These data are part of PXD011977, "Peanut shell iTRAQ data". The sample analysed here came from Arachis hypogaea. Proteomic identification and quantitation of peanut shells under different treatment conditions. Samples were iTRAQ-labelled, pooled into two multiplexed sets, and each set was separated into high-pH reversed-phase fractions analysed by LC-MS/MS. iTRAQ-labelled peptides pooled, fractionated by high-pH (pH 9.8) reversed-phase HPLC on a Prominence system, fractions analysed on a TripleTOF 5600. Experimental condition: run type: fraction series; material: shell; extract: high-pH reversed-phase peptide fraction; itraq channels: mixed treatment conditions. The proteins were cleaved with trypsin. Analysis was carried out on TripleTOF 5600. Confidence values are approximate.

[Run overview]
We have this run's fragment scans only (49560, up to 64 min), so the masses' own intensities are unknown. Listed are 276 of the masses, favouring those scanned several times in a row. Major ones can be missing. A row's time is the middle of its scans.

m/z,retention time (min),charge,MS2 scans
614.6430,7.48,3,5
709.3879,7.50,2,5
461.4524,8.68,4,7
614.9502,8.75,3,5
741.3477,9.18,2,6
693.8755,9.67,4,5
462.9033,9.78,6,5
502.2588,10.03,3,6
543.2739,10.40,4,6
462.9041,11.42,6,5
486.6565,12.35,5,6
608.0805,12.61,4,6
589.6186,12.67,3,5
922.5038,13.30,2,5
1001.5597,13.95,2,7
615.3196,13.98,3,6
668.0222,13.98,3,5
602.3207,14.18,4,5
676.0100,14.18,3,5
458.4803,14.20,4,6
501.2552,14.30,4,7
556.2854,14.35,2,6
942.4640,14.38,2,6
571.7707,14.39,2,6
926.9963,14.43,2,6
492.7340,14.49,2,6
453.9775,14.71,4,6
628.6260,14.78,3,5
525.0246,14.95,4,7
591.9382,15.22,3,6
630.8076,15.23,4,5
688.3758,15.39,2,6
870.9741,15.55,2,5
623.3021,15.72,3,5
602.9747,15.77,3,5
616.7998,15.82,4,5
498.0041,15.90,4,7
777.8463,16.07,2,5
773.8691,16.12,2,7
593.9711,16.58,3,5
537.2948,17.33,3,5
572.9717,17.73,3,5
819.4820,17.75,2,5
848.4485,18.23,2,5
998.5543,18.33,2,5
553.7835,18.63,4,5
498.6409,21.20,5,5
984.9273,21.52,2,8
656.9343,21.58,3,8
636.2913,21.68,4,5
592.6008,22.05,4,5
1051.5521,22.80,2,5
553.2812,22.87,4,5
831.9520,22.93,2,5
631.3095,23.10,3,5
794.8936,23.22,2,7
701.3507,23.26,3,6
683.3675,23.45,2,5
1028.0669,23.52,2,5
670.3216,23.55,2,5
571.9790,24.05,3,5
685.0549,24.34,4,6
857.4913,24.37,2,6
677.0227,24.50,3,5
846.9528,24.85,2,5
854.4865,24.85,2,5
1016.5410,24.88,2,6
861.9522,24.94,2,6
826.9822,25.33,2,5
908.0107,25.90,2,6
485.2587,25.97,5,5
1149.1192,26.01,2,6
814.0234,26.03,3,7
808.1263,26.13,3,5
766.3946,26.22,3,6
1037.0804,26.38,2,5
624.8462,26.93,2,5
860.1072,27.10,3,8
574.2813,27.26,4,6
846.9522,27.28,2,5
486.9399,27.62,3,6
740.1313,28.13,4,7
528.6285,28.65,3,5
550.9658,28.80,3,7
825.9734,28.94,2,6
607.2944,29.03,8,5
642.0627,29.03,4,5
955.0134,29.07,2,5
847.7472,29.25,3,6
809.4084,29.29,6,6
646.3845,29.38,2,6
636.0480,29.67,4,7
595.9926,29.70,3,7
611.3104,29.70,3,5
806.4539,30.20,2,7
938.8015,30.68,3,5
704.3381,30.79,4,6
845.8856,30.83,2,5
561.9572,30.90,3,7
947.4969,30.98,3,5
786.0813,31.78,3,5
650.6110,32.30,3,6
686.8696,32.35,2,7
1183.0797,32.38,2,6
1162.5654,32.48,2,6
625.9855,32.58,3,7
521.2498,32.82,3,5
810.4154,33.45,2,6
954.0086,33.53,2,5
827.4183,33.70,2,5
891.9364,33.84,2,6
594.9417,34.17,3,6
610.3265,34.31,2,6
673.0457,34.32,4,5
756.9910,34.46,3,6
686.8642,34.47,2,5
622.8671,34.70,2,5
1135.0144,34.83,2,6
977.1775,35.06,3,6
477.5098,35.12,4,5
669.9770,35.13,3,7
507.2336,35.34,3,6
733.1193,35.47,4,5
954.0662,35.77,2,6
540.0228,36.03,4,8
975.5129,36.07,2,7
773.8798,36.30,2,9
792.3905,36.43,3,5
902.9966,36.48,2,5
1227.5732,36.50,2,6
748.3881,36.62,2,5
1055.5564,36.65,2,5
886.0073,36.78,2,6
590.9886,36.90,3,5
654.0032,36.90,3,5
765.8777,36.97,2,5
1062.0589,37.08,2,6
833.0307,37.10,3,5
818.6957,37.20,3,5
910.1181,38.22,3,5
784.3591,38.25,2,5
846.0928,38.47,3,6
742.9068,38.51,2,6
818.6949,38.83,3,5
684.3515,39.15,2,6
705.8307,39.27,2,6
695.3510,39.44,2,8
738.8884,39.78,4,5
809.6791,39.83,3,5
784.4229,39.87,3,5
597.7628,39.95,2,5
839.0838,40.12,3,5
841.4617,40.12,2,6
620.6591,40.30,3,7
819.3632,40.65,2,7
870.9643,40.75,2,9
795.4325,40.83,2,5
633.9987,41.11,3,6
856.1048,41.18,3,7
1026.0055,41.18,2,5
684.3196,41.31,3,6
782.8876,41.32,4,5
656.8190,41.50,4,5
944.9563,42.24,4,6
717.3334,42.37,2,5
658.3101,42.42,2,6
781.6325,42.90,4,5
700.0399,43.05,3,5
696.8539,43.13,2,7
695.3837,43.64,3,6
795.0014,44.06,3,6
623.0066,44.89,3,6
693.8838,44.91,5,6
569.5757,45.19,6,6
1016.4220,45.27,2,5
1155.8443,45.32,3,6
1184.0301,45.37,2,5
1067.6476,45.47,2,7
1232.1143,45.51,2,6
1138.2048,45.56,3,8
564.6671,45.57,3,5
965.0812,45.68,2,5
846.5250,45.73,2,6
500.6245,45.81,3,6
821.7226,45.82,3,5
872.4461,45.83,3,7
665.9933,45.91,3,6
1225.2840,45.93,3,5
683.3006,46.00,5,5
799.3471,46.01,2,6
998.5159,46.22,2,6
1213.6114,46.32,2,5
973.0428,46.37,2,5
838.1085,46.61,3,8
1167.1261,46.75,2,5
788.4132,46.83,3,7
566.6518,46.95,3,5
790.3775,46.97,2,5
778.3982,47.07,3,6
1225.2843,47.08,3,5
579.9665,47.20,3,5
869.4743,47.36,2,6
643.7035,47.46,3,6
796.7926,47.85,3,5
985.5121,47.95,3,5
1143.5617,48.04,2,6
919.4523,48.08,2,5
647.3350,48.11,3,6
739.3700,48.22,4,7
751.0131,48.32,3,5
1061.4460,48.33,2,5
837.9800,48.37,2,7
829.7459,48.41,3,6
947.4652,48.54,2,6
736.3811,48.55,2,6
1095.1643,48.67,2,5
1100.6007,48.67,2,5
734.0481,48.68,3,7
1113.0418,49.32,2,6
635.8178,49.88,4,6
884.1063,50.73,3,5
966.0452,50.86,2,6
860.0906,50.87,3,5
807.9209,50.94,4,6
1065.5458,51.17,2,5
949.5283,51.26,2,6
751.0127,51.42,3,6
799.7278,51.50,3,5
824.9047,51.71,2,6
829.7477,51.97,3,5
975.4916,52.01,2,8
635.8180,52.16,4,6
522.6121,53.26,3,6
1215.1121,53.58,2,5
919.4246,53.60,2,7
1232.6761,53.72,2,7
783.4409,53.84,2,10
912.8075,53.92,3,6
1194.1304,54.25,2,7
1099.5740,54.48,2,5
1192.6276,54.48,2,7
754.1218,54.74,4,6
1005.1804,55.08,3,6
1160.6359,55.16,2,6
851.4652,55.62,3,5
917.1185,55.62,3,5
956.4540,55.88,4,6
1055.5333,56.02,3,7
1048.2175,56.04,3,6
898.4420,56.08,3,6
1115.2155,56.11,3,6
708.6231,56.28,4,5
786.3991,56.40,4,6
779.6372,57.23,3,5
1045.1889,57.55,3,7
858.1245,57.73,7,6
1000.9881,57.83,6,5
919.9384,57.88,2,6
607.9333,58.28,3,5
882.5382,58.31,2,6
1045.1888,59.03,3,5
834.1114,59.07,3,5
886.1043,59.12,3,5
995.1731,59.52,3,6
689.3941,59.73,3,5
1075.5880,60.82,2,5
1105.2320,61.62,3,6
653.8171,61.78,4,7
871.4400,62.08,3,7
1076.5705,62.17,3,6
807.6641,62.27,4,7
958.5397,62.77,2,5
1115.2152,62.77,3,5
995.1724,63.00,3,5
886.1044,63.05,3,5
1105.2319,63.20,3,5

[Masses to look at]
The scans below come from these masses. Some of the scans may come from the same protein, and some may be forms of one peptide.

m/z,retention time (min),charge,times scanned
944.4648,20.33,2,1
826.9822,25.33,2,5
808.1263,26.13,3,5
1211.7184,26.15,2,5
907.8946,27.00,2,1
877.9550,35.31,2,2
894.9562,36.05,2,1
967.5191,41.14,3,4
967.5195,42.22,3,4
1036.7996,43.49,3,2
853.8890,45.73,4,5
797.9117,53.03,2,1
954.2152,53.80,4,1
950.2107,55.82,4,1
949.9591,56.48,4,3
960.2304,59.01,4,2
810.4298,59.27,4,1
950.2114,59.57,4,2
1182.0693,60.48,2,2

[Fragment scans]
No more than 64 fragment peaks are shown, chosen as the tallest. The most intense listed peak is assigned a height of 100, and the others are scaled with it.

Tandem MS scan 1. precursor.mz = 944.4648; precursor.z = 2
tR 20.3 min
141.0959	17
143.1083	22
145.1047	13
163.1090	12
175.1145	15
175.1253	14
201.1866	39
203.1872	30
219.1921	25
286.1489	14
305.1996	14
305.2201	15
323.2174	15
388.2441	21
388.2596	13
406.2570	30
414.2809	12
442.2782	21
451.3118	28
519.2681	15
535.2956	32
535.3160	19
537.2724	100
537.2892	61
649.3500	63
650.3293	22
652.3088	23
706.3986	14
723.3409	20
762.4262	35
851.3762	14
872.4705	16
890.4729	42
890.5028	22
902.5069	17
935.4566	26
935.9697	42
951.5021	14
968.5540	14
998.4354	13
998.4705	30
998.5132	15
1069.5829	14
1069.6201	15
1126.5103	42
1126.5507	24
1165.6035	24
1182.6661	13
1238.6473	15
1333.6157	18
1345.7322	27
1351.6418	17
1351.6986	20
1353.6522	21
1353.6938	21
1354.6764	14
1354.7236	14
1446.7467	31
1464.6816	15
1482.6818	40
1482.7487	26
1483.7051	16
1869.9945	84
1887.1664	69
First choice: (itraq8)-TENLQFQADSFQR
ID confidence: 99%
Other possibilities: none in contention
Source protein: Vesicle-associated membrane protein (DS421_19g671150, A0A6B9VEZ9)
Assigned peaks: y1 175.1145; y4 537.2724; y5 652.3088; y6 723.3409; y7 851.3762; y8 998.4705; y9 1126.5103; y11 1353.6522; y12 1482.6818; b1 406.2570; b2 535.2956; b3 649.3500; b4 762.4262; b5 890.5028; b7 1165.6035; b9 1351.6986; y2-NH3 286.1489; y4-H2O 519.2681; y12-H2O 1464.6816; b5-H2O 872.4705; b9-H2O 1333.6157; prec-H2O^2+ 935.4566; prec-NH3^2+ 935.9697; y11 M+1 1354.6764; y12 M+1 1483.7051

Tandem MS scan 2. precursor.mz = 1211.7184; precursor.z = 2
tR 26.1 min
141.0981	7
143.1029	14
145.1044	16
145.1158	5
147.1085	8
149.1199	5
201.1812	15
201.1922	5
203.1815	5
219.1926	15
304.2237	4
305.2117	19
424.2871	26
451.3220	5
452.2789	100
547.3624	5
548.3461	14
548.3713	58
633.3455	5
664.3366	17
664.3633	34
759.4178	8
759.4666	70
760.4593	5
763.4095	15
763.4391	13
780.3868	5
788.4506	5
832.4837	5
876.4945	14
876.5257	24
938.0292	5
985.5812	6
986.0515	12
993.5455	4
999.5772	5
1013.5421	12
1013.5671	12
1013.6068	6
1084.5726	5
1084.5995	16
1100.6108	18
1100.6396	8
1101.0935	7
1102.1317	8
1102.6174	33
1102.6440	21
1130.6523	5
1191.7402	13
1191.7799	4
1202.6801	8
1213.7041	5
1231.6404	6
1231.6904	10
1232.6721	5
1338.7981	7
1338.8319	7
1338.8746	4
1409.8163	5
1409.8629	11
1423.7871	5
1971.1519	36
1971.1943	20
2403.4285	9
First choice: (itraq8)-FPDVIHAFK(itraq8)PNPK(itraq8)
ID confidence: 99%
Other possibilities: none in contention
Source protein: Catalase (Ahy_A08g037744, A0A445BRP0)
Assigned peaks: y1 451.3220; y2 548.3713; y4 759.4666; y5 1191.7799; y6 1338.8319; y7 1409.8629; y12 1971.1519; y12^2+ 986.0515; b1 452.2789; b3 664.3633; b4 763.4391; b5 876.5257; b6 1013.5671; b7 1084.5995; b8 1231.6904; b9^2+ 832.4837; b11^2+ 938.0292; b8-H2O 1213.7041; a1 424.2871; a6 985.5812; prec-H2O^2+ 1202.6801; whole tag 305.2117; y4 M+1 760.4593

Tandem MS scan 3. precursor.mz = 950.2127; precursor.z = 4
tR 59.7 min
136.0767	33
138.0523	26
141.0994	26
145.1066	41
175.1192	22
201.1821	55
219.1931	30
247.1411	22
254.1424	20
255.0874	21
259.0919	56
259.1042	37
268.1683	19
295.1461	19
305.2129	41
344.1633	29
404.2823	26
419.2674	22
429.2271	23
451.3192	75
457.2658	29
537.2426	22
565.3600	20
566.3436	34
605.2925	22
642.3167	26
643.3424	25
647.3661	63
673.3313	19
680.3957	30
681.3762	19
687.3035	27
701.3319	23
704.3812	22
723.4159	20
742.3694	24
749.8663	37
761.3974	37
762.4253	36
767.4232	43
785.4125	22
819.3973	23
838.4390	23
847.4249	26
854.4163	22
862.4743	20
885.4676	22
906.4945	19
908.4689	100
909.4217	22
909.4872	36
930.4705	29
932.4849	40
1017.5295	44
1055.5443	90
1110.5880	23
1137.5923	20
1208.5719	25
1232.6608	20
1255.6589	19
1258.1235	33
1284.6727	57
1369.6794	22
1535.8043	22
First choice: (itraq8)-NIDNFFAENEMLAFSMHVVPGISYSNDK(itraq8)
ID confidence: 99%
Other possibilities: none in contention
Source protein: Catalase (Ahy_A08g037744, A0A445BRP0)
Assigned peaks: y1 451.3192; y2 566.3436; y3 680.3957; y4 767.4232; y5 930.4705; y6 1017.5295; y9 1284.6727; b1 419.2674; b3 647.3661; b4 761.3974; b5 908.4689; b6 1055.5443; b8 1255.6589; b9 1369.6794; internal PGI 268.1683; internal PGISYS 605.2925; Y immonium 136.0767; whole tag 305.2129; b5 M+1 909.4872

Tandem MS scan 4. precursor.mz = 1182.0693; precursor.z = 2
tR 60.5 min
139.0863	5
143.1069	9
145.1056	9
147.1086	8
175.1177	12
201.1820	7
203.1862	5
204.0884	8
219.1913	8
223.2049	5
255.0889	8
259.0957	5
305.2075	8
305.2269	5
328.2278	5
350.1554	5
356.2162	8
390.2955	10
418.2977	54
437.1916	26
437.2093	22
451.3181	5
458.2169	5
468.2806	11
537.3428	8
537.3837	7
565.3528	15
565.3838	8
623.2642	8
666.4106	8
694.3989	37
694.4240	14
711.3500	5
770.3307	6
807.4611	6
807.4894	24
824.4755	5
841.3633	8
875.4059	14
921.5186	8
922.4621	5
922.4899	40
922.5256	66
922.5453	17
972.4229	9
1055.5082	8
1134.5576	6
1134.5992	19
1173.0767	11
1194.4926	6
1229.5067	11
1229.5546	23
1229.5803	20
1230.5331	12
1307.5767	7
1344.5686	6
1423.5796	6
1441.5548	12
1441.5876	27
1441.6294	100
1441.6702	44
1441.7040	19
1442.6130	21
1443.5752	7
First choice: (itraq8)-LFEIDPDGTVMAFADMMR
ID confidence: 99%
Other possibilities: none in contention
Source protein: Acyl-[acyl-carrier-protein] desaturase (Q9SW87)
Assigned peaks: y1 175.1177; y3 437.1916; y5 623.2642; y6 770.3307; y7 841.3633; y8 972.4229; y11 1229.5546; y12 1344.5686; y13 1441.6294; b1 418.2977; b2 565.3528; b3 694.3989; b4 807.4894; b5 922.5256; b7 1134.5992; y13-H2O 1423.5796; a1 390.2955; a2 537.3837; a3 666.4106; prec-H2O^2+ 1173.0767; internal MAF 350.1554; whole tag 305.2075; y13 M+1 1442.6130

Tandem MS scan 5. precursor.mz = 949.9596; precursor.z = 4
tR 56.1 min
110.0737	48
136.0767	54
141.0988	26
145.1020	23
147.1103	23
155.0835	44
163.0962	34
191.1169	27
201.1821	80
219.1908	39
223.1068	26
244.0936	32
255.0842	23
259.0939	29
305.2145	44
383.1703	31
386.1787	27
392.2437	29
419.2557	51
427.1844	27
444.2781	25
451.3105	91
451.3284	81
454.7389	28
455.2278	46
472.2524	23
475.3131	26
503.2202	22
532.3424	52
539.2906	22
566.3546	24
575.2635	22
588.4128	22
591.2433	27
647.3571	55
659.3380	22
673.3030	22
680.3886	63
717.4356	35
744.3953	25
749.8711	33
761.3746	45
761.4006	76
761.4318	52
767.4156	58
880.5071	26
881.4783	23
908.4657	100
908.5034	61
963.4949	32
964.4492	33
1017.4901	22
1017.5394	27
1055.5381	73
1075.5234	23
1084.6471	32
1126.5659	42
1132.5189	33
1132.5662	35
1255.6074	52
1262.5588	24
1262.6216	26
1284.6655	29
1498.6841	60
First choice: unknown

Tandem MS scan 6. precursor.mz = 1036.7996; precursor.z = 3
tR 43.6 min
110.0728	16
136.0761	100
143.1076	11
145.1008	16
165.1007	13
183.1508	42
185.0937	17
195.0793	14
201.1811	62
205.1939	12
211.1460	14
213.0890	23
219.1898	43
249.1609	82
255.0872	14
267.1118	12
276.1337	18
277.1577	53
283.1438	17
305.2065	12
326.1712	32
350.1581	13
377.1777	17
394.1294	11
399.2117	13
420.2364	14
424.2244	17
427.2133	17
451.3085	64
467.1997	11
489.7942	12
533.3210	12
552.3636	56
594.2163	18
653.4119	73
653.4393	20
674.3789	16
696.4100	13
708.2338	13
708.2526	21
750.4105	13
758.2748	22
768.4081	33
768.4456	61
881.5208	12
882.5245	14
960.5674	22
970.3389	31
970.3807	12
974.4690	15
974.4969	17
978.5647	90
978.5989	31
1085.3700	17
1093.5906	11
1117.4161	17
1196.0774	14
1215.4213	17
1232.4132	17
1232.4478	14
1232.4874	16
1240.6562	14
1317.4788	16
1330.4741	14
First choice: LYFQTMDPDHEDNFDFDPLDTTK(itraq8)
ID confidence: 90%
Other possibilities: none in contention
Source protein: Catalase (Ahy_A08g037744, A0A445BRP0)
Assigned peaks: y1 451.3085; y2 552.3636; y3 653.4119; y4 768.4456; y5 881.5208; y6 978.5647; y6^2+ 489.7942; y7 1093.5906; y8 1240.6562; b2 277.1577; b3 424.2244; y4-H2O 750.4105; y6-H2O 960.5674; a2 249.1609; internal PL-CO 183.1508; internal DP-CO 185.0937; internal PL 211.1460; internal DP 213.0890; internal HE 267.1118; internal FQ 276.1337; internal DPL 326.1712; internal FQT 377.1777; internal PLDT 427.2133; internal PDHED 594.2163; internal PDHEDN 708.2526; H immonium 110.0728; Y immonium 136.0761; whole tag 305.2065

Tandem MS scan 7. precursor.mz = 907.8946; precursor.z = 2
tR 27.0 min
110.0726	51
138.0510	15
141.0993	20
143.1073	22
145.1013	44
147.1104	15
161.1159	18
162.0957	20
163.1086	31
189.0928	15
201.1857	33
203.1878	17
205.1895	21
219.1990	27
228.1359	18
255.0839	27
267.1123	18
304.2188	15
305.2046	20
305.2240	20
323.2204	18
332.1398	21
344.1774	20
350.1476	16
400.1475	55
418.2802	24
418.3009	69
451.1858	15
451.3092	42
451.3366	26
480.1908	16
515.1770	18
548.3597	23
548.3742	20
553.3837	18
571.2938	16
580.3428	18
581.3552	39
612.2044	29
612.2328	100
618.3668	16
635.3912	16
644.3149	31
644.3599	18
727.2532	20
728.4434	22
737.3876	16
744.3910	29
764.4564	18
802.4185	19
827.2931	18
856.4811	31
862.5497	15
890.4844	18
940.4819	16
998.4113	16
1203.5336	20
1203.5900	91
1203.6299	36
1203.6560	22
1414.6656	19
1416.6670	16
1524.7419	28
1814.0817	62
First choice: (itraq8)-LYFQTMDPDHED
ID confidence: 99%
Other possibilities: none in contention
Source protein: Catalase (Ahy_A08g037744, A0A445BRP0)
Assigned peaks: y3 400.1475; y4 515.1770; y5 612.2328; y6 727.2532; y8^2+ 480.1908; b1 418.3009; b2 581.3552; b3 728.4434; b4 856.4811; b7 1203.5900; b5-NH3 940.4819; a2 553.3837; internal PDH 350.1476; H immonium 110.0726

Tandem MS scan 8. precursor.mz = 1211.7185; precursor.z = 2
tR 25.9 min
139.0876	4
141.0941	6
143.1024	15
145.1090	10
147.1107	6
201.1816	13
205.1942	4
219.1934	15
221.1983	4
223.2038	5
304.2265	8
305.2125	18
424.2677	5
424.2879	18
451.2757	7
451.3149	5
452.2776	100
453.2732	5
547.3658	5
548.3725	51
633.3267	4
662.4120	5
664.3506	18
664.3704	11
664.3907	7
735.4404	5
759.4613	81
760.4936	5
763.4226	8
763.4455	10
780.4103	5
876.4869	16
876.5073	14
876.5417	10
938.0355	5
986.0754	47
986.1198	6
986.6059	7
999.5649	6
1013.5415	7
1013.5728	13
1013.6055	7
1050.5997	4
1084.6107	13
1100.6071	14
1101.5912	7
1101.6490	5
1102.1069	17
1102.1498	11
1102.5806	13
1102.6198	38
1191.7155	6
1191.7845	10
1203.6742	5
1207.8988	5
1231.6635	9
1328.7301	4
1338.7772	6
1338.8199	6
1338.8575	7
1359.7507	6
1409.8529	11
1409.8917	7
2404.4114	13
The same precursor as scan 2 and at about the same time. Shared peaks include scan 2's b8, b11^2+, y1, y2, y4, y5, y6 and y7.
First choice: (itraq8)-FPDVIHAFK(itraq8)PNPK(itraq8)
ID confidence: 99%
Other possibilities: none in contention
Source protein: Catalase (Ahy_A08g037744, A0A445BRP0)
Assigned peaks: y1 451.3149; y2 548.3725; y3 662.4120; y4 759.4613; y5 1191.7845; y6 1338.8199; y7 1409.8917; y12^2+ 986.0754; b1 452.2776; b3 664.3704; b4 763.4226; b5 876.5073; b6 1013.5728; b7 1084.6107; b8 1231.6635; b11^2+ 938.0355; a1 424.2879; a4 735.4404; a8 1203.6742; internal PDVIHA 633.3267; whole tag 305.2125; b1 M+1 453.2732

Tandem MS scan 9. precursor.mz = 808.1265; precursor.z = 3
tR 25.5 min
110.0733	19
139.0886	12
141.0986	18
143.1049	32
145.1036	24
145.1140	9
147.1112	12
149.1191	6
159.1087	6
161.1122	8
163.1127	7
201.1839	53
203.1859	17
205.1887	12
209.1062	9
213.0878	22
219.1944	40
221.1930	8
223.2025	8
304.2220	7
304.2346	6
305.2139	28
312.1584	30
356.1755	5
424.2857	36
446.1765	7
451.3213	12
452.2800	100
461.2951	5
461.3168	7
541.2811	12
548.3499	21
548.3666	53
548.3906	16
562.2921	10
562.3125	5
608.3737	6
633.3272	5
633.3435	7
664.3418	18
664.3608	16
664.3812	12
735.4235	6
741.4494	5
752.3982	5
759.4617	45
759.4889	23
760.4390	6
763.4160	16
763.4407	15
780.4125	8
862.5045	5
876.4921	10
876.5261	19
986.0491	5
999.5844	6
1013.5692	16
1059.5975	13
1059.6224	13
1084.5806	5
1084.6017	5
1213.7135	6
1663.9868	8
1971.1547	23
Same neutral mass as scan 2, at another charge. The peaks in common include that scan's b4, b5, b6, b7, y1, y2, y4 and y12.
First choice: (itraq8)-FPDVIHAFK(itraq8)PNPK(itraq8)
ID confidence: 99%
Other possibilities: none in contention
Source protein: Catalase (Ahy_A08g037744, A0A445BRP0)
Assigned peaks: y1 451.3213; y2 548.3666; y4 759.4617; y12 1971.1547; b1 452.2800; b3 664.3608; b4 763.4407; b5 876.5261; b6 1013.5692; b7 1084.6017; b9 1663.9868; y4-H2O 741.4494; a1 424.2857; a4 735.4235; internal PDV 312.1584; internal HAF 356.1755; internal PDVIH 562.2921; internal PDVIHA 633.3272; H immonium 110.0733; whole tag 305.2139

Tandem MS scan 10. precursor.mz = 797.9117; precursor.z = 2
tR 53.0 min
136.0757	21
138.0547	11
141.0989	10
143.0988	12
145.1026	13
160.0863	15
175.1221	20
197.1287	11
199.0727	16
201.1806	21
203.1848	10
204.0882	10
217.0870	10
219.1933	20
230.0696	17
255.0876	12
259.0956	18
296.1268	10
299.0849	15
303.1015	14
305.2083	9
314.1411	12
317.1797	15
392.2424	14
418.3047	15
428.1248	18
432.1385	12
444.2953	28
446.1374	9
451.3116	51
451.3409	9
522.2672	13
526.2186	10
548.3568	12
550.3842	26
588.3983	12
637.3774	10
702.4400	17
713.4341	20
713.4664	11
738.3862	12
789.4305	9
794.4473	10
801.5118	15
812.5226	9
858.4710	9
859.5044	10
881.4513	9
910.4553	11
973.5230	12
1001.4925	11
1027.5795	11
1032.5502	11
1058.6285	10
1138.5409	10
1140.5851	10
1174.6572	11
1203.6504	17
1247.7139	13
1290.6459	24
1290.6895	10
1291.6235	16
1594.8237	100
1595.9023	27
First choice: (itraq8)-SMVDWLDAVVR
ID confidence: 90%
Other possibilities: none in contention
Source protein: Uncharacterized protein (Ahy_A10g047689, A0A445B357)
Assigned peaks: y1 175.1221; y4 444.2953; y7 858.4710; y8 973.5230; y10 1203.6504; b1 392.2424; prec-NH3^2+ 789.4305

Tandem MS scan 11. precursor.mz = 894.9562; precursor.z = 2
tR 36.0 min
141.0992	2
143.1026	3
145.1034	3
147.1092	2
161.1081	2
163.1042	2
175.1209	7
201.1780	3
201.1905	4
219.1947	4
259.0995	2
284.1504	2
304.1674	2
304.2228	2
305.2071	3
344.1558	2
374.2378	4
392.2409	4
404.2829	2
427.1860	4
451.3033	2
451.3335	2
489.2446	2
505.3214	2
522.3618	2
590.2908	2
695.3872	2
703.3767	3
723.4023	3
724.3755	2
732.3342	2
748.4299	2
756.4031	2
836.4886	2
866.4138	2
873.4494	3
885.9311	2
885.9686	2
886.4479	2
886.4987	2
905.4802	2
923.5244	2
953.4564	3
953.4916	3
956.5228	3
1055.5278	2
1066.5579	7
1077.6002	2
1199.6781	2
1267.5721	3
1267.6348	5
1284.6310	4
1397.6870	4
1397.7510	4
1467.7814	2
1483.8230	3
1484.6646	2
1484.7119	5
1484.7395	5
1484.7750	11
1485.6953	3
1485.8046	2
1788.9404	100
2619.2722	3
First choice: (itraq8)-SIW(diox)ISYLTQADR
ID confidence: 90%
Other possibilities: none in contention
Source protein: Catalase (Ahy_A08g037744, A0A445BRP0)
Assigned peaks: y1 175.1209; y4 489.2446; y5 590.2908; y6 703.3767; y7 866.4138; y8 953.4564; y9 1066.5579; y10 1284.6310; y11 1397.6870; b1 392.2409; b2 505.3214; b3 723.4023; b4 836.4886; b5 923.5244; b7 1199.6781; y3-NH3 344.1558; y10-NH3 1267.5721; b5-H2O 905.4802; a3 695.3872; prec-H2O^2+ 885.9686; prec-NH3^2+ 886.4479; prec 1788.9404

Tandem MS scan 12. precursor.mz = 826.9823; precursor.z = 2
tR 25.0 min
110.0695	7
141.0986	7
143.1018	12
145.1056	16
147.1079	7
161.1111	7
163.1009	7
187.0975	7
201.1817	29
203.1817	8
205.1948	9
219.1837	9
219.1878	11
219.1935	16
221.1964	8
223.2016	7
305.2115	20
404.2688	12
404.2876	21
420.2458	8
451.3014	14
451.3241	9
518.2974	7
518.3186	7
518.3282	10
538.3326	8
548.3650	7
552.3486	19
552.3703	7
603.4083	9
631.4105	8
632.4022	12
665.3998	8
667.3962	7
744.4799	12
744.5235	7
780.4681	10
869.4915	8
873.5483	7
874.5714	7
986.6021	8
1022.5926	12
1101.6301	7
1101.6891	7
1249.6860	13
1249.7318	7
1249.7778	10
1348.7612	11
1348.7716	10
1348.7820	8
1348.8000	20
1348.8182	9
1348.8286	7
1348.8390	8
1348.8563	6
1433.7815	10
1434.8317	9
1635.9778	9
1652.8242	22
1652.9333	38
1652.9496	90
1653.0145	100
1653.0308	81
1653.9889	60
First choice: (itraq8)-VNIIELDTK(itraq8)
ID confidence: 90%
Other possibilities: none in contention
Source protein: 40S ribosomal protein (Ahy_A04g017240, A0A445DAE7)
Assigned peaks: y1 451.3241; y2 552.3703; y3 667.3962; y4 780.4681; y6 1022.5926; y8 1249.7318; b1 404.2876; b2 518.3282; b3 631.4105; b4 744.4799; b5 873.5483; b6 986.6021; b7 1101.6301; a3 603.4083; prec 1653.0145; whole tag 305.2115

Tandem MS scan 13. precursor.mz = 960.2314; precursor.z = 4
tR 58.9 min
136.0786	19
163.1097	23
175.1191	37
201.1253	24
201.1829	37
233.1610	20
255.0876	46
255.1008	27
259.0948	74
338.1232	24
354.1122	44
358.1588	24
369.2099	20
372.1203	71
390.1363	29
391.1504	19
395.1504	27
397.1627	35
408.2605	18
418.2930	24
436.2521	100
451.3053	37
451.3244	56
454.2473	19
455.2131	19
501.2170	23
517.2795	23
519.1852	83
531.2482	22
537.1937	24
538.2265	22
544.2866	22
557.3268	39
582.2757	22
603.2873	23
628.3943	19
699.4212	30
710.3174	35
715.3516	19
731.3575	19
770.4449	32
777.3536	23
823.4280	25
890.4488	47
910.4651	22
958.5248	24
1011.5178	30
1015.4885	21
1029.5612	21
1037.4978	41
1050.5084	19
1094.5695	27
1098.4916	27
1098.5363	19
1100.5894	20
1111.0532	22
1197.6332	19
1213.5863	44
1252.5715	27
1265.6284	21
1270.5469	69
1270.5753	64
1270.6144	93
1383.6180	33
First choice: (itraq8)-MPEDLFLDEQEPGSTGLLSFLGGAATSAAAPVVSR
ID confidence: 90%
Other possibilities: none in contention
Source protein: PRA1 family protein (Ahy_B07g088087, A0A444YDN0)
Assigned peaks: y1 175.1191; y5 557.3268; y6 628.3943; y7 699.4212; y8 770.4449; y10 958.5248; y11 1029.5612; y12 1100.5894; b1 436.2521; b4 777.3536; b5 890.4488; b6 1037.4978; b8 1265.6284; y11-H2O 1011.5178; y14-NH3 1197.6332; y26-H2O^2+ 1213.5863; a1 408.2605; internal EDL 358.1588; internal PEDL 455.2131; internal PEDLFL 715.3516

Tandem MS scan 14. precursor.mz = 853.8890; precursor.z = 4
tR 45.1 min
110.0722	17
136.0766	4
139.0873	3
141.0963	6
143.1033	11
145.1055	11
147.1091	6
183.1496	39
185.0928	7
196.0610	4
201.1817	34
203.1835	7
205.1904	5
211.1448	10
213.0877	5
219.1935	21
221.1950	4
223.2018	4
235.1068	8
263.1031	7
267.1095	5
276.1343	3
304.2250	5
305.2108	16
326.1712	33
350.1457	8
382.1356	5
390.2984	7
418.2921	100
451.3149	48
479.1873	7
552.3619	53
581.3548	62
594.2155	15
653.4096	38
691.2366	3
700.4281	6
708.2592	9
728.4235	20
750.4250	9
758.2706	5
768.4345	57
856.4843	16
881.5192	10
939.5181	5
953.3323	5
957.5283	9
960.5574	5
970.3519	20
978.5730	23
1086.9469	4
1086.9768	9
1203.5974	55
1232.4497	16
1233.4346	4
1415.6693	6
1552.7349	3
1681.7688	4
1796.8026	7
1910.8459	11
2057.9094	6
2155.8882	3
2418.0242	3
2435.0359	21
Relative to scan 6, the neutral mass is about 304.15 Da heavier. Shared peaks include that scan's y1, y2, y3, y4, y5 and y6.
First choice: (itraq8)-LYFQTMDPDHEDNFDFDPLDTTK(itraq8)
ID confidence: 99%
Other possibilities: none in contention
Source protein: Catalase (Ahy_A08g037744, A0A445BRP0)
Assigned peaks: y1 451.3149; y2 552.3619; y3 653.4096; y4 768.4345; y5 881.5192; y6 978.5730; b1 418.2921; b2 581.3548; b3 728.4235; b4 856.4843; b5 957.5283; b7 1203.5974; b9 1415.6693; b10 1552.7349; b11 1681.7688; b12 1796.8026; b13 1910.8459; b14 2057.9094; b15^2+ 1086.9768; b17 2435.0359; y4-H2O 750.4250; y6-H2O 960.5574; b5-H2O 939.5181; b15-NH3 2155.8882; b17-NH3 2418.0242; a1 390.2984; a3 700.4281; internal PL-CO 183.1496; internal DP-CO 185.0928; internal PL 211.1448; internal DP 213.0877; internal FD-CO 235.1068; internal FD 263.1031; internal HE 267.1095; internal FQ 276.1343; internal DPL 326.1712; internal PDH 350.1457; internal DHE 382.1356; internal PDHE 479.1873; internal PDHED 594.2155; internal PDHEDN 708.2592; H immonium 110.0722; Y immonium 136.0766; whole tag 305.2108

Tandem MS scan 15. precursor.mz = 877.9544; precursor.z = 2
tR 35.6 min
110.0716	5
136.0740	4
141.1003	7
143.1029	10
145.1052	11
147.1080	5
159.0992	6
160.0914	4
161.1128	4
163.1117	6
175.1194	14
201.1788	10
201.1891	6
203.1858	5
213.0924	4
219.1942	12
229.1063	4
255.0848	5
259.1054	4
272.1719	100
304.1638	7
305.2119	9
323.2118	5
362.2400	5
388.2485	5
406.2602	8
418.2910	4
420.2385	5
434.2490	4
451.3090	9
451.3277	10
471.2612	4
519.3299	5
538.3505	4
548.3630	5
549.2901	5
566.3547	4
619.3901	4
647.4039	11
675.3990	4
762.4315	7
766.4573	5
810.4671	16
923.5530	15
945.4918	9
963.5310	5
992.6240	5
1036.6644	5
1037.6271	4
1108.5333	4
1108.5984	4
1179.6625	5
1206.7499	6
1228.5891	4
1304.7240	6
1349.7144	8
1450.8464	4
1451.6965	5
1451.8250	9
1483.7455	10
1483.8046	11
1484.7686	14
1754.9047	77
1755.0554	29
First choice: (itraq8)-TIQYLIGSGMDPR
ID confidence: 99%
Other possibilities: none in contention
Source protein: Acyl-[acyl-carrier-protein] desaturase (Q9SW87)
Assigned peaks: y1 175.1194; y2 272.1719; y9 945.4918; y10 1108.5333; y12 1349.7144; b1 406.2602; b2 519.3299; b3 647.4039; b4 810.4671; b5 923.5530; b6 1036.6644; b11 1483.8046; a3 619.3901; Y immonium 136.0740; whole tag 305.2119

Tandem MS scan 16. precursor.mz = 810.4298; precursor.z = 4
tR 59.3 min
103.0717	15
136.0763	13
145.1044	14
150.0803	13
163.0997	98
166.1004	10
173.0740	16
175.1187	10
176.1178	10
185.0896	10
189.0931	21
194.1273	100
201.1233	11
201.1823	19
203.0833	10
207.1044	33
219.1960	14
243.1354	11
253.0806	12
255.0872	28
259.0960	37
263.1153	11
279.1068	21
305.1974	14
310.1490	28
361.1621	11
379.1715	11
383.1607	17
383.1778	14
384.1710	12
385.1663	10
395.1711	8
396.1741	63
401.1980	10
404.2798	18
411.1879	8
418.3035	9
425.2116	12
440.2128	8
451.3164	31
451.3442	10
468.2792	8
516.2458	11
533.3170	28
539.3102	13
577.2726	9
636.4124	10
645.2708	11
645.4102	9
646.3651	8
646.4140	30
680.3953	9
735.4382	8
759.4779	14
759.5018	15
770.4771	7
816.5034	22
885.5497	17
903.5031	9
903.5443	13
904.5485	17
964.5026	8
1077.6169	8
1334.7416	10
First choice: (itraq8)-VEILGSPTETALLEFGLSLGGDFHK(itraq8)
ID confidence: 90%
Other possibilities: none in contention
Source protein: a variant or close relative of Calcium-transporting ATPase (Ahy_Scaffold1g106997, A0A444WU16)
Assigned peaks: y1 451.3164; y3 735.4382; y6 964.5026; y7 1077.6169; y7^2+ 539.3102; y10 1334.7416; b1 404.2798; b2 533.3170; b3 646.4140; b4 759.5018; b5 816.5034; b6 903.5443; b6-H2O 885.5497

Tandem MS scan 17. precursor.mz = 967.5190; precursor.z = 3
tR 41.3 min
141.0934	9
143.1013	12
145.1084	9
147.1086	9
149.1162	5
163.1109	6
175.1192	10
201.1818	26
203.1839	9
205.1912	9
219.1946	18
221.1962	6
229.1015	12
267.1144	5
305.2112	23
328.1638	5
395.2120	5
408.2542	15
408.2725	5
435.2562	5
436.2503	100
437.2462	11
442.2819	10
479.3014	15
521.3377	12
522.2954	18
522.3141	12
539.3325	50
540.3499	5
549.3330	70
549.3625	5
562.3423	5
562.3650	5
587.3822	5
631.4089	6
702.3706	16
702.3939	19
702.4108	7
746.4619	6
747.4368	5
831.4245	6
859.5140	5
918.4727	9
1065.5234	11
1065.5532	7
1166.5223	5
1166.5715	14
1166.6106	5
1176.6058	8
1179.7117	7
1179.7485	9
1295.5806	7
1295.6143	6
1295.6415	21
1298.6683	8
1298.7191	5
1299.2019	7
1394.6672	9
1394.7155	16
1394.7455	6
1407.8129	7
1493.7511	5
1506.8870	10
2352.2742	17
First choice: (itraq8)-MIPTK(itraq8)PMVVETFSEYPPLGR
ID confidence: 99%
Other possibilities: none in contention
Source protein: Elongation factor 1-alpha (Ahy_A09g041498, A0A445BD10)
Assigned peaks: y1 175.1192; y4 442.2819; y5 539.3325; y6 702.3939; y7 831.4245; y8 918.4727; y9 1065.5234; y10 1166.5715; y11 1295.6143; y12 1394.7155; y13 1493.7511; y18 2352.2742; y18^2+ 1176.6058; b1 436.2503; b2 549.3330; b4 747.4368; b5 1179.7485; b7 1407.8129; b8 1506.8870; y5-NH3 522.2954; b10-NH3^2+ 859.5140; a1 408.2542; a2 521.3377; internal PM 229.1015; internal PMV 328.1638; internal PTK(itraq8) 631.4089; whole tag 305.2112; b1 M+1 437.2462

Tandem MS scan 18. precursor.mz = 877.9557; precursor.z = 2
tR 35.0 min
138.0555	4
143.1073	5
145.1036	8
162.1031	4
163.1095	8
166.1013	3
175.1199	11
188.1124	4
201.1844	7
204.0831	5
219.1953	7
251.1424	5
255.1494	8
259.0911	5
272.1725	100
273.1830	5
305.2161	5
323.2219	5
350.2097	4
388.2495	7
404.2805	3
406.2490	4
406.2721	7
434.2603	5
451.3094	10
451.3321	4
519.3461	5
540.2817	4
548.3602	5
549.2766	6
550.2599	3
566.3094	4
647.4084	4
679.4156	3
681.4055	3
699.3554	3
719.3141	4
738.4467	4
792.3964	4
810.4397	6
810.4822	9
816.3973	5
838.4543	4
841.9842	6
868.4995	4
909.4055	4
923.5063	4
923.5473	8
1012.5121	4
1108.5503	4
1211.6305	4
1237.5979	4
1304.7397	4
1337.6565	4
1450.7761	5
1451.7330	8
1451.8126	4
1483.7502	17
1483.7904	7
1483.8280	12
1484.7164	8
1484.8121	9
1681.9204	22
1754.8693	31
The same precursor as scan 15. The peaks in common include that scan's b3, b4, b5, b11, y1, y2 and y10.
First choice: (itraq8)-TIQYLIGSGMDPR
ID confidence: 99%
Other possibilities: none in contention
Source protein: Acyl-[acyl-carrier-protein] desaturase (Q9SW87)
Assigned peaks: y1 175.1199; y2 272.1725; y7 719.3141; y10 1108.5503; b2 519.3461; b3 647.4084; b4 810.4822; b5 923.5473; b11 1483.7904; y2-NH3 255.1494; whole tag 305.2161; b11 M+1 1484.8121

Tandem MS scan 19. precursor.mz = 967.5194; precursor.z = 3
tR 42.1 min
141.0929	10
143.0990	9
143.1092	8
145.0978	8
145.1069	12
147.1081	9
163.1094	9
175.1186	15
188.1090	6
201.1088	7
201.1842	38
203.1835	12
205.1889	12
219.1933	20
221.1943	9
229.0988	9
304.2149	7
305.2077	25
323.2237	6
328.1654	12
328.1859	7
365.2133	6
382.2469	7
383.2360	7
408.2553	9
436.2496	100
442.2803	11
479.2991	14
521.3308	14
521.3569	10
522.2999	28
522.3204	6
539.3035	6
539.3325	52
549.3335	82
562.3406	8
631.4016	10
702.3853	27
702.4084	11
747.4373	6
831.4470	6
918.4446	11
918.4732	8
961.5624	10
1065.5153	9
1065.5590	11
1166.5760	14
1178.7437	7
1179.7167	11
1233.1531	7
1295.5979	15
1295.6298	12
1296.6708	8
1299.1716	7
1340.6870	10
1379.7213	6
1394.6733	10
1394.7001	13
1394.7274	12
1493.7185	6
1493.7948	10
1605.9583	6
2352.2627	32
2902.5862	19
The same precursor as scan 17. Recurring here: that scan's y5, y6, y8, y9, y10, y11, y12 and y18.
First choice: (itraq8)-MIPTK(itraq8)PMVVETFSEYPPLGR
ID confidence: 99%
Other possibilities: none in contention
Source protein: Elongation factor 1-alpha (Ahy_A09g041498, A0A445BD10)
Assigned peaks: y1 175.1186; y4 442.2803; y5 539.3325; y6 702.3853; y7 831.4470; y8 918.4732; y9 1065.5153; y10 1166.5760; y11 1295.6298; y12 1394.7001; y13 1493.7948; y18 2352.2627; y19^2+ 1233.1531; b1 436.2496; b2 549.3335; b4 747.4373; b5 1179.7167; b9 1605.9583; y3-NH3 328.1859; y5-NH3 522.2999; a1 408.2553; a2 521.3308; prec-H2O^3+ 961.5624; internal PM-CO 201.1088; internal PM 229.0988; internal PMV 328.1654; internal PPLG 365.2133; internal PTK(itraq8) 631.4016; whole tag 305.2077

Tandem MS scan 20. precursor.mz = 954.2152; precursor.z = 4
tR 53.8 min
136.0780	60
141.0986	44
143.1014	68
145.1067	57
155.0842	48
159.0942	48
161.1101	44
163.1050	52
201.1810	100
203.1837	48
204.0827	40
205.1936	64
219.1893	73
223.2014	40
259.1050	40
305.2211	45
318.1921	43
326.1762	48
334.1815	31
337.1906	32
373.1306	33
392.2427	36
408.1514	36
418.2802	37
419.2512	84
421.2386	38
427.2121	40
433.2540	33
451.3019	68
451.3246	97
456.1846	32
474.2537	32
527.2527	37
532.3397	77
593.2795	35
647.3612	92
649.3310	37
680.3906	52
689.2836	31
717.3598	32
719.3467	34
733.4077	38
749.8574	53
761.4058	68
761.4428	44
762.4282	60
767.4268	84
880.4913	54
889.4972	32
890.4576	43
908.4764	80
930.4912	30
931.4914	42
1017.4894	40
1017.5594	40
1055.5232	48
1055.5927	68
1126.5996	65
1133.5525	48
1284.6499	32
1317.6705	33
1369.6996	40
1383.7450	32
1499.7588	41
Compared with scan 3, this peptide measures about 16.01 Da heavier. Recurring here: scan 3's b5, b6, b9, y1, y3, y4, y5 and y9.
First choice: (itraq8)-NIDNFFAENEMLAFSM(ox)HVVPGISYSNDK(itraq8)
ID confidence: 50%
Other possibilities: (itraq8)-NIDNFFAENEM(ox)LAFSMHVVPGISYSNDK(itraq8) 45%
Too few site-determining ions to place the modification firmly.
Source protein: Catalase (Ahy_A08g037744, A0A445BRP0)
Assigned peaks (best match): y1 451.3246; y3 680.3906; y4 767.4268; y5 930.4912; y6 1017.4894; y9 1284.6499; y10 1383.7450; b1 419.2512; b2 532.3397; b3 647.3612; b4 761.4058; b5 908.4764; b6 1055.5232; b7 1126.5996; b9 1369.6996; y11-NH3^2+ 733.4077; b5-H2O 890.4576; a5 880.4913; internal ENE 373.1306; internal HVVP 433.2540; Y immonium 136.0780

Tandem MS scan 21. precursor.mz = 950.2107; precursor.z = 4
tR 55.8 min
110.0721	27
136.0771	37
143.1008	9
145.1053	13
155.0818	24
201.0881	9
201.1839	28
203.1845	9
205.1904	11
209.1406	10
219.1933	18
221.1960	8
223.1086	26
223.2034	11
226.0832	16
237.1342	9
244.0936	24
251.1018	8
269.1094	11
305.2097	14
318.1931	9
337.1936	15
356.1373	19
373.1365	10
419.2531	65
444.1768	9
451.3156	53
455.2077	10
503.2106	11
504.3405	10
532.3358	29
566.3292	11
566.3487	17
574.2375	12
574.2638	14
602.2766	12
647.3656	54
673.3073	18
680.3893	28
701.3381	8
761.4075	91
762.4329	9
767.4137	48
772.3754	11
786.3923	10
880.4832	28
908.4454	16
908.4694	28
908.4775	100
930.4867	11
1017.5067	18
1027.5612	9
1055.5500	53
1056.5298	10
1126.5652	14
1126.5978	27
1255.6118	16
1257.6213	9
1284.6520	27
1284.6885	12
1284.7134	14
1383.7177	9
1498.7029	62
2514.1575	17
Same precursor as scan 3, but 4 min earlier. Shared peaks include that scan's b6, y1, y2, y3, y4, y5, y6 and y9.
First choice: (itraq8)-NIDNFFAENEMLAFSMHVVPGISYSNDK(itraq8)
ID confidence: 99%
Other possibilities: none in contention
Source protein: Catalase (Ahy_A08g037744, A0A445BRP0)
Assigned peaks: y1 451.3156; y2 566.3487; y3 680.3893; y4 767.4137; y5 930.4867; y6 1017.5067; y9 1284.6885; y10 1383.7177; b1 419.2531; b2 532.3358; b3 647.3656; b4 761.4075; b5 908.4775; b6 1055.5500; b7 1126.5978; b8 1255.6118; b10 1498.7029; b19 2514.1575; b19^2+ 1257.6213; a2 504.3405; a5 880.4832; a6 1027.5612; internal PG 155.0818; internal AE 201.0881; internal HV-CO 209.1406; internal SY-CO 223.1086; internal EN-H2O 226.0832; internal HV 237.1342; internal EN 244.0936; internal SY 251.1018; internal MH 269.1094; internal SMH 356.1373; internal ENE 373.1365; internal AENE 444.1768; internal SMHV 455.2077; internal FSMH 503.2106; H immonium 110.0721; Y immonium 136.0771; whole tag 305.2097

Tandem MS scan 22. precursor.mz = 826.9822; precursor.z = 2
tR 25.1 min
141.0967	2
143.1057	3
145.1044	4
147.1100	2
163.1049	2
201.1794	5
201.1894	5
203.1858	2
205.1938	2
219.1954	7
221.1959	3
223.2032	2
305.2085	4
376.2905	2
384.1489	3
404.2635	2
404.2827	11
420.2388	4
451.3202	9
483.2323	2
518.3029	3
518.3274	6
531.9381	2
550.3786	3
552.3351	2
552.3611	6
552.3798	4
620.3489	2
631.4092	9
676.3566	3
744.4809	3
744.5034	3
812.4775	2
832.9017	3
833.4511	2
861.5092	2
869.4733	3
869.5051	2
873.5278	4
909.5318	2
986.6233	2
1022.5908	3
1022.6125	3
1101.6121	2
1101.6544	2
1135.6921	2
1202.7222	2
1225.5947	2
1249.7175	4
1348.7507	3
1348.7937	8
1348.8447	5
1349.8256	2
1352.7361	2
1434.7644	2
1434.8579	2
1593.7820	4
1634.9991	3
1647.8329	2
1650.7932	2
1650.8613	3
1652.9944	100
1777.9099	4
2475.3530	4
The same precursor as scan 12 and at about the same time. Shared peaks include scan 12's b3, b4, b6, b7, y1, y2, y6 and y8.
First choice: (itraq8)-VNIIELDTK(itraq8)
ID confidence: 99%
Other possibilities: none in contention
Source protein: 40S ribosomal protein (Ahy_A04g017240, A0A445DAE7)
Assigned peaks: y1 451.3202; y2 552.3611; y5 909.5318; y6 1022.6125; y7 1135.6921; y8 1249.7175; b1 404.2827; b2 518.3274; b3 631.4092; b4 744.4809; b5 873.5278; b6 986.6233; b7 1101.6544; b8 1202.7222; a1 376.2905; prec 1652.9944; whole tag 305.2085

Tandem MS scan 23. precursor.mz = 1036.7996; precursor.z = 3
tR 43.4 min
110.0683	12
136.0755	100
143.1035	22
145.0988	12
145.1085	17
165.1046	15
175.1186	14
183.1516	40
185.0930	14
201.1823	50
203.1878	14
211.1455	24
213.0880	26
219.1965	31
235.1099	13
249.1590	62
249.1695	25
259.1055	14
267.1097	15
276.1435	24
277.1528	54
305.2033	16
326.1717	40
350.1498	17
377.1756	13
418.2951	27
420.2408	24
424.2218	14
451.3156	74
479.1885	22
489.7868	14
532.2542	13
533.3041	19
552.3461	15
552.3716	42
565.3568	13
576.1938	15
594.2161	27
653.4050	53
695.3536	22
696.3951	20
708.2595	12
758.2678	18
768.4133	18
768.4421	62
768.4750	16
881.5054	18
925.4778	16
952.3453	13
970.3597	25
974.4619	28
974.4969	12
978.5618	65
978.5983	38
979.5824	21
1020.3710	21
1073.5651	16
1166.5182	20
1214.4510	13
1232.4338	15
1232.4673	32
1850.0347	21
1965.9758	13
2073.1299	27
Same precursor as scan 6 and at about the same time. Recurring here: scan 6's b3, y1, y2, y3, y4, y5, y6 and y6^2+.
First choice: LYFQTMDPDHEDNFDFDPLDTTK(itraq8)
ID confidence: 90%
Other possibilities: none in contention
Source protein: Catalase (Ahy_A08g037744, A0A445BRP0)
Assigned peaks: y1 451.3156; y2 552.3716; y3 653.4050; y4 768.4421; y5 881.5054; y6 978.5618; y6^2+ 489.7868; b2 277.1528; b3 424.2218; a2 249.1590; internal DPL 326.1717; internal FQT 377.1756; internal PDHE 479.1885; internal PDHED 594.2161; internal PDHEDN 708.2595; H immonium 110.0683; Y immonium 136.0755

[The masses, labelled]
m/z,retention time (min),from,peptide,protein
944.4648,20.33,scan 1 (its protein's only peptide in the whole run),(itraq8)-TENLQFQADSFQR,Vesicle-associated membrane protein (A0A6B9VEZ9) (rests on one peptide)
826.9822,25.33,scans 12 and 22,(itraq8)-VNIIELDTK(itraq8),40S ribosomal protein (A0A445DAE7)
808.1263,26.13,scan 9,(itraq8)-FPDVIHAFK(itraq8)PNPK(itraq8),Catalase (A0A445BRP0)
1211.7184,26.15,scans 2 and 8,(itraq8)-FPDVIHAFK(itraq8)PNPK(itraq8),Catalase (A0A445BRP0)
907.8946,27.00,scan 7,(itraq8)-LYFQTMDPDHED,Catalase (A0A445BRP0)
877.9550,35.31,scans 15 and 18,(itraq8)-TIQYLIGSGMDPR,Acyl-[acyl-carrier-protein] desaturase (Q9SW87)
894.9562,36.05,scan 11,(itraq8)-SIW(diox)ISYLTQADR,Catalase (A0A445BRP0)
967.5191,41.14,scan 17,(itraq8)-MIPTK(itraq8)PMVVETFSEYPPLGR,Elongation factor 1-alpha (A0A445BD10)
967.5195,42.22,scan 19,(itraq8)-MIPTK(itraq8)PMVVETFSEYPPLGR,Elongation factor 1-alpha (A0A445BD10)
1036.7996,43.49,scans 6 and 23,LYFQTMDPDHEDNFDFDPLDTTK(itraq8),Catalase (A0A445BRP0)
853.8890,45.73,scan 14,(itraq8)-LYFQTMDPDHEDNFDFDPLDTTK(itraq8),Catalase (A0A445BRP0)
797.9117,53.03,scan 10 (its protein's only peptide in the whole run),(itraq8)-SMVDWLDAVVR,Uncharacterized protein (A0A445B357) (rests on one peptide)
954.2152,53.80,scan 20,(itraq8)-NIDNFFAENEMLAFSM(ox)HVVPGISYSNDK(itraq8) (site uncertain),Catalase (A0A445BRP0)
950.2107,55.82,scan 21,(itraq8)-NIDNFFAENEMLAFSMHVVPGISYSNDK(itraq8),Catalase (A0A445BRP0)
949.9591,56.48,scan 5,unknown,-
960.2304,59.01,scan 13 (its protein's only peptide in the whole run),(itraq8)-MPEDLFLDEQEPGSTGLLSFLGGAATSAAAPVVSR,PRA1 family protein (A0A444YDN0) (rests on one peptide)
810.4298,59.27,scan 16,(itraq8)-VEILGSPTETALLEFGLSLGGDFHK(itraq8),a variant or close relative of Calcium-transporting ATPase (A0A444WU16)
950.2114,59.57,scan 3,(itraq8)-NIDNFFAENEMLAFSMHVVPGISYSNDK(itraq8),Catalase (A0A445BRP0)
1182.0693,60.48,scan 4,(itraq8)-LFEIDPDGTVMAFADMMR,Acyl-[acyl-carrier-protein] desaturase (Q9SW87)

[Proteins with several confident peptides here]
- Scans 2, 3, 6, 7, 8, 9, 11, 14, 20, 21 and 23: 5 peptides of Catalase (Ahy_A08g037744, A0A445BRP0). These scans cover residues 151-163, 269-291, 311-338 and 464-475 of its 491 residues.
- Scans 4, 15 and 18: 2 peptides of Acyl-[acyl-carrier-protein] desaturase (Q9SW87). These scans cover residues 211-223 and 286-303 of its 409 residues.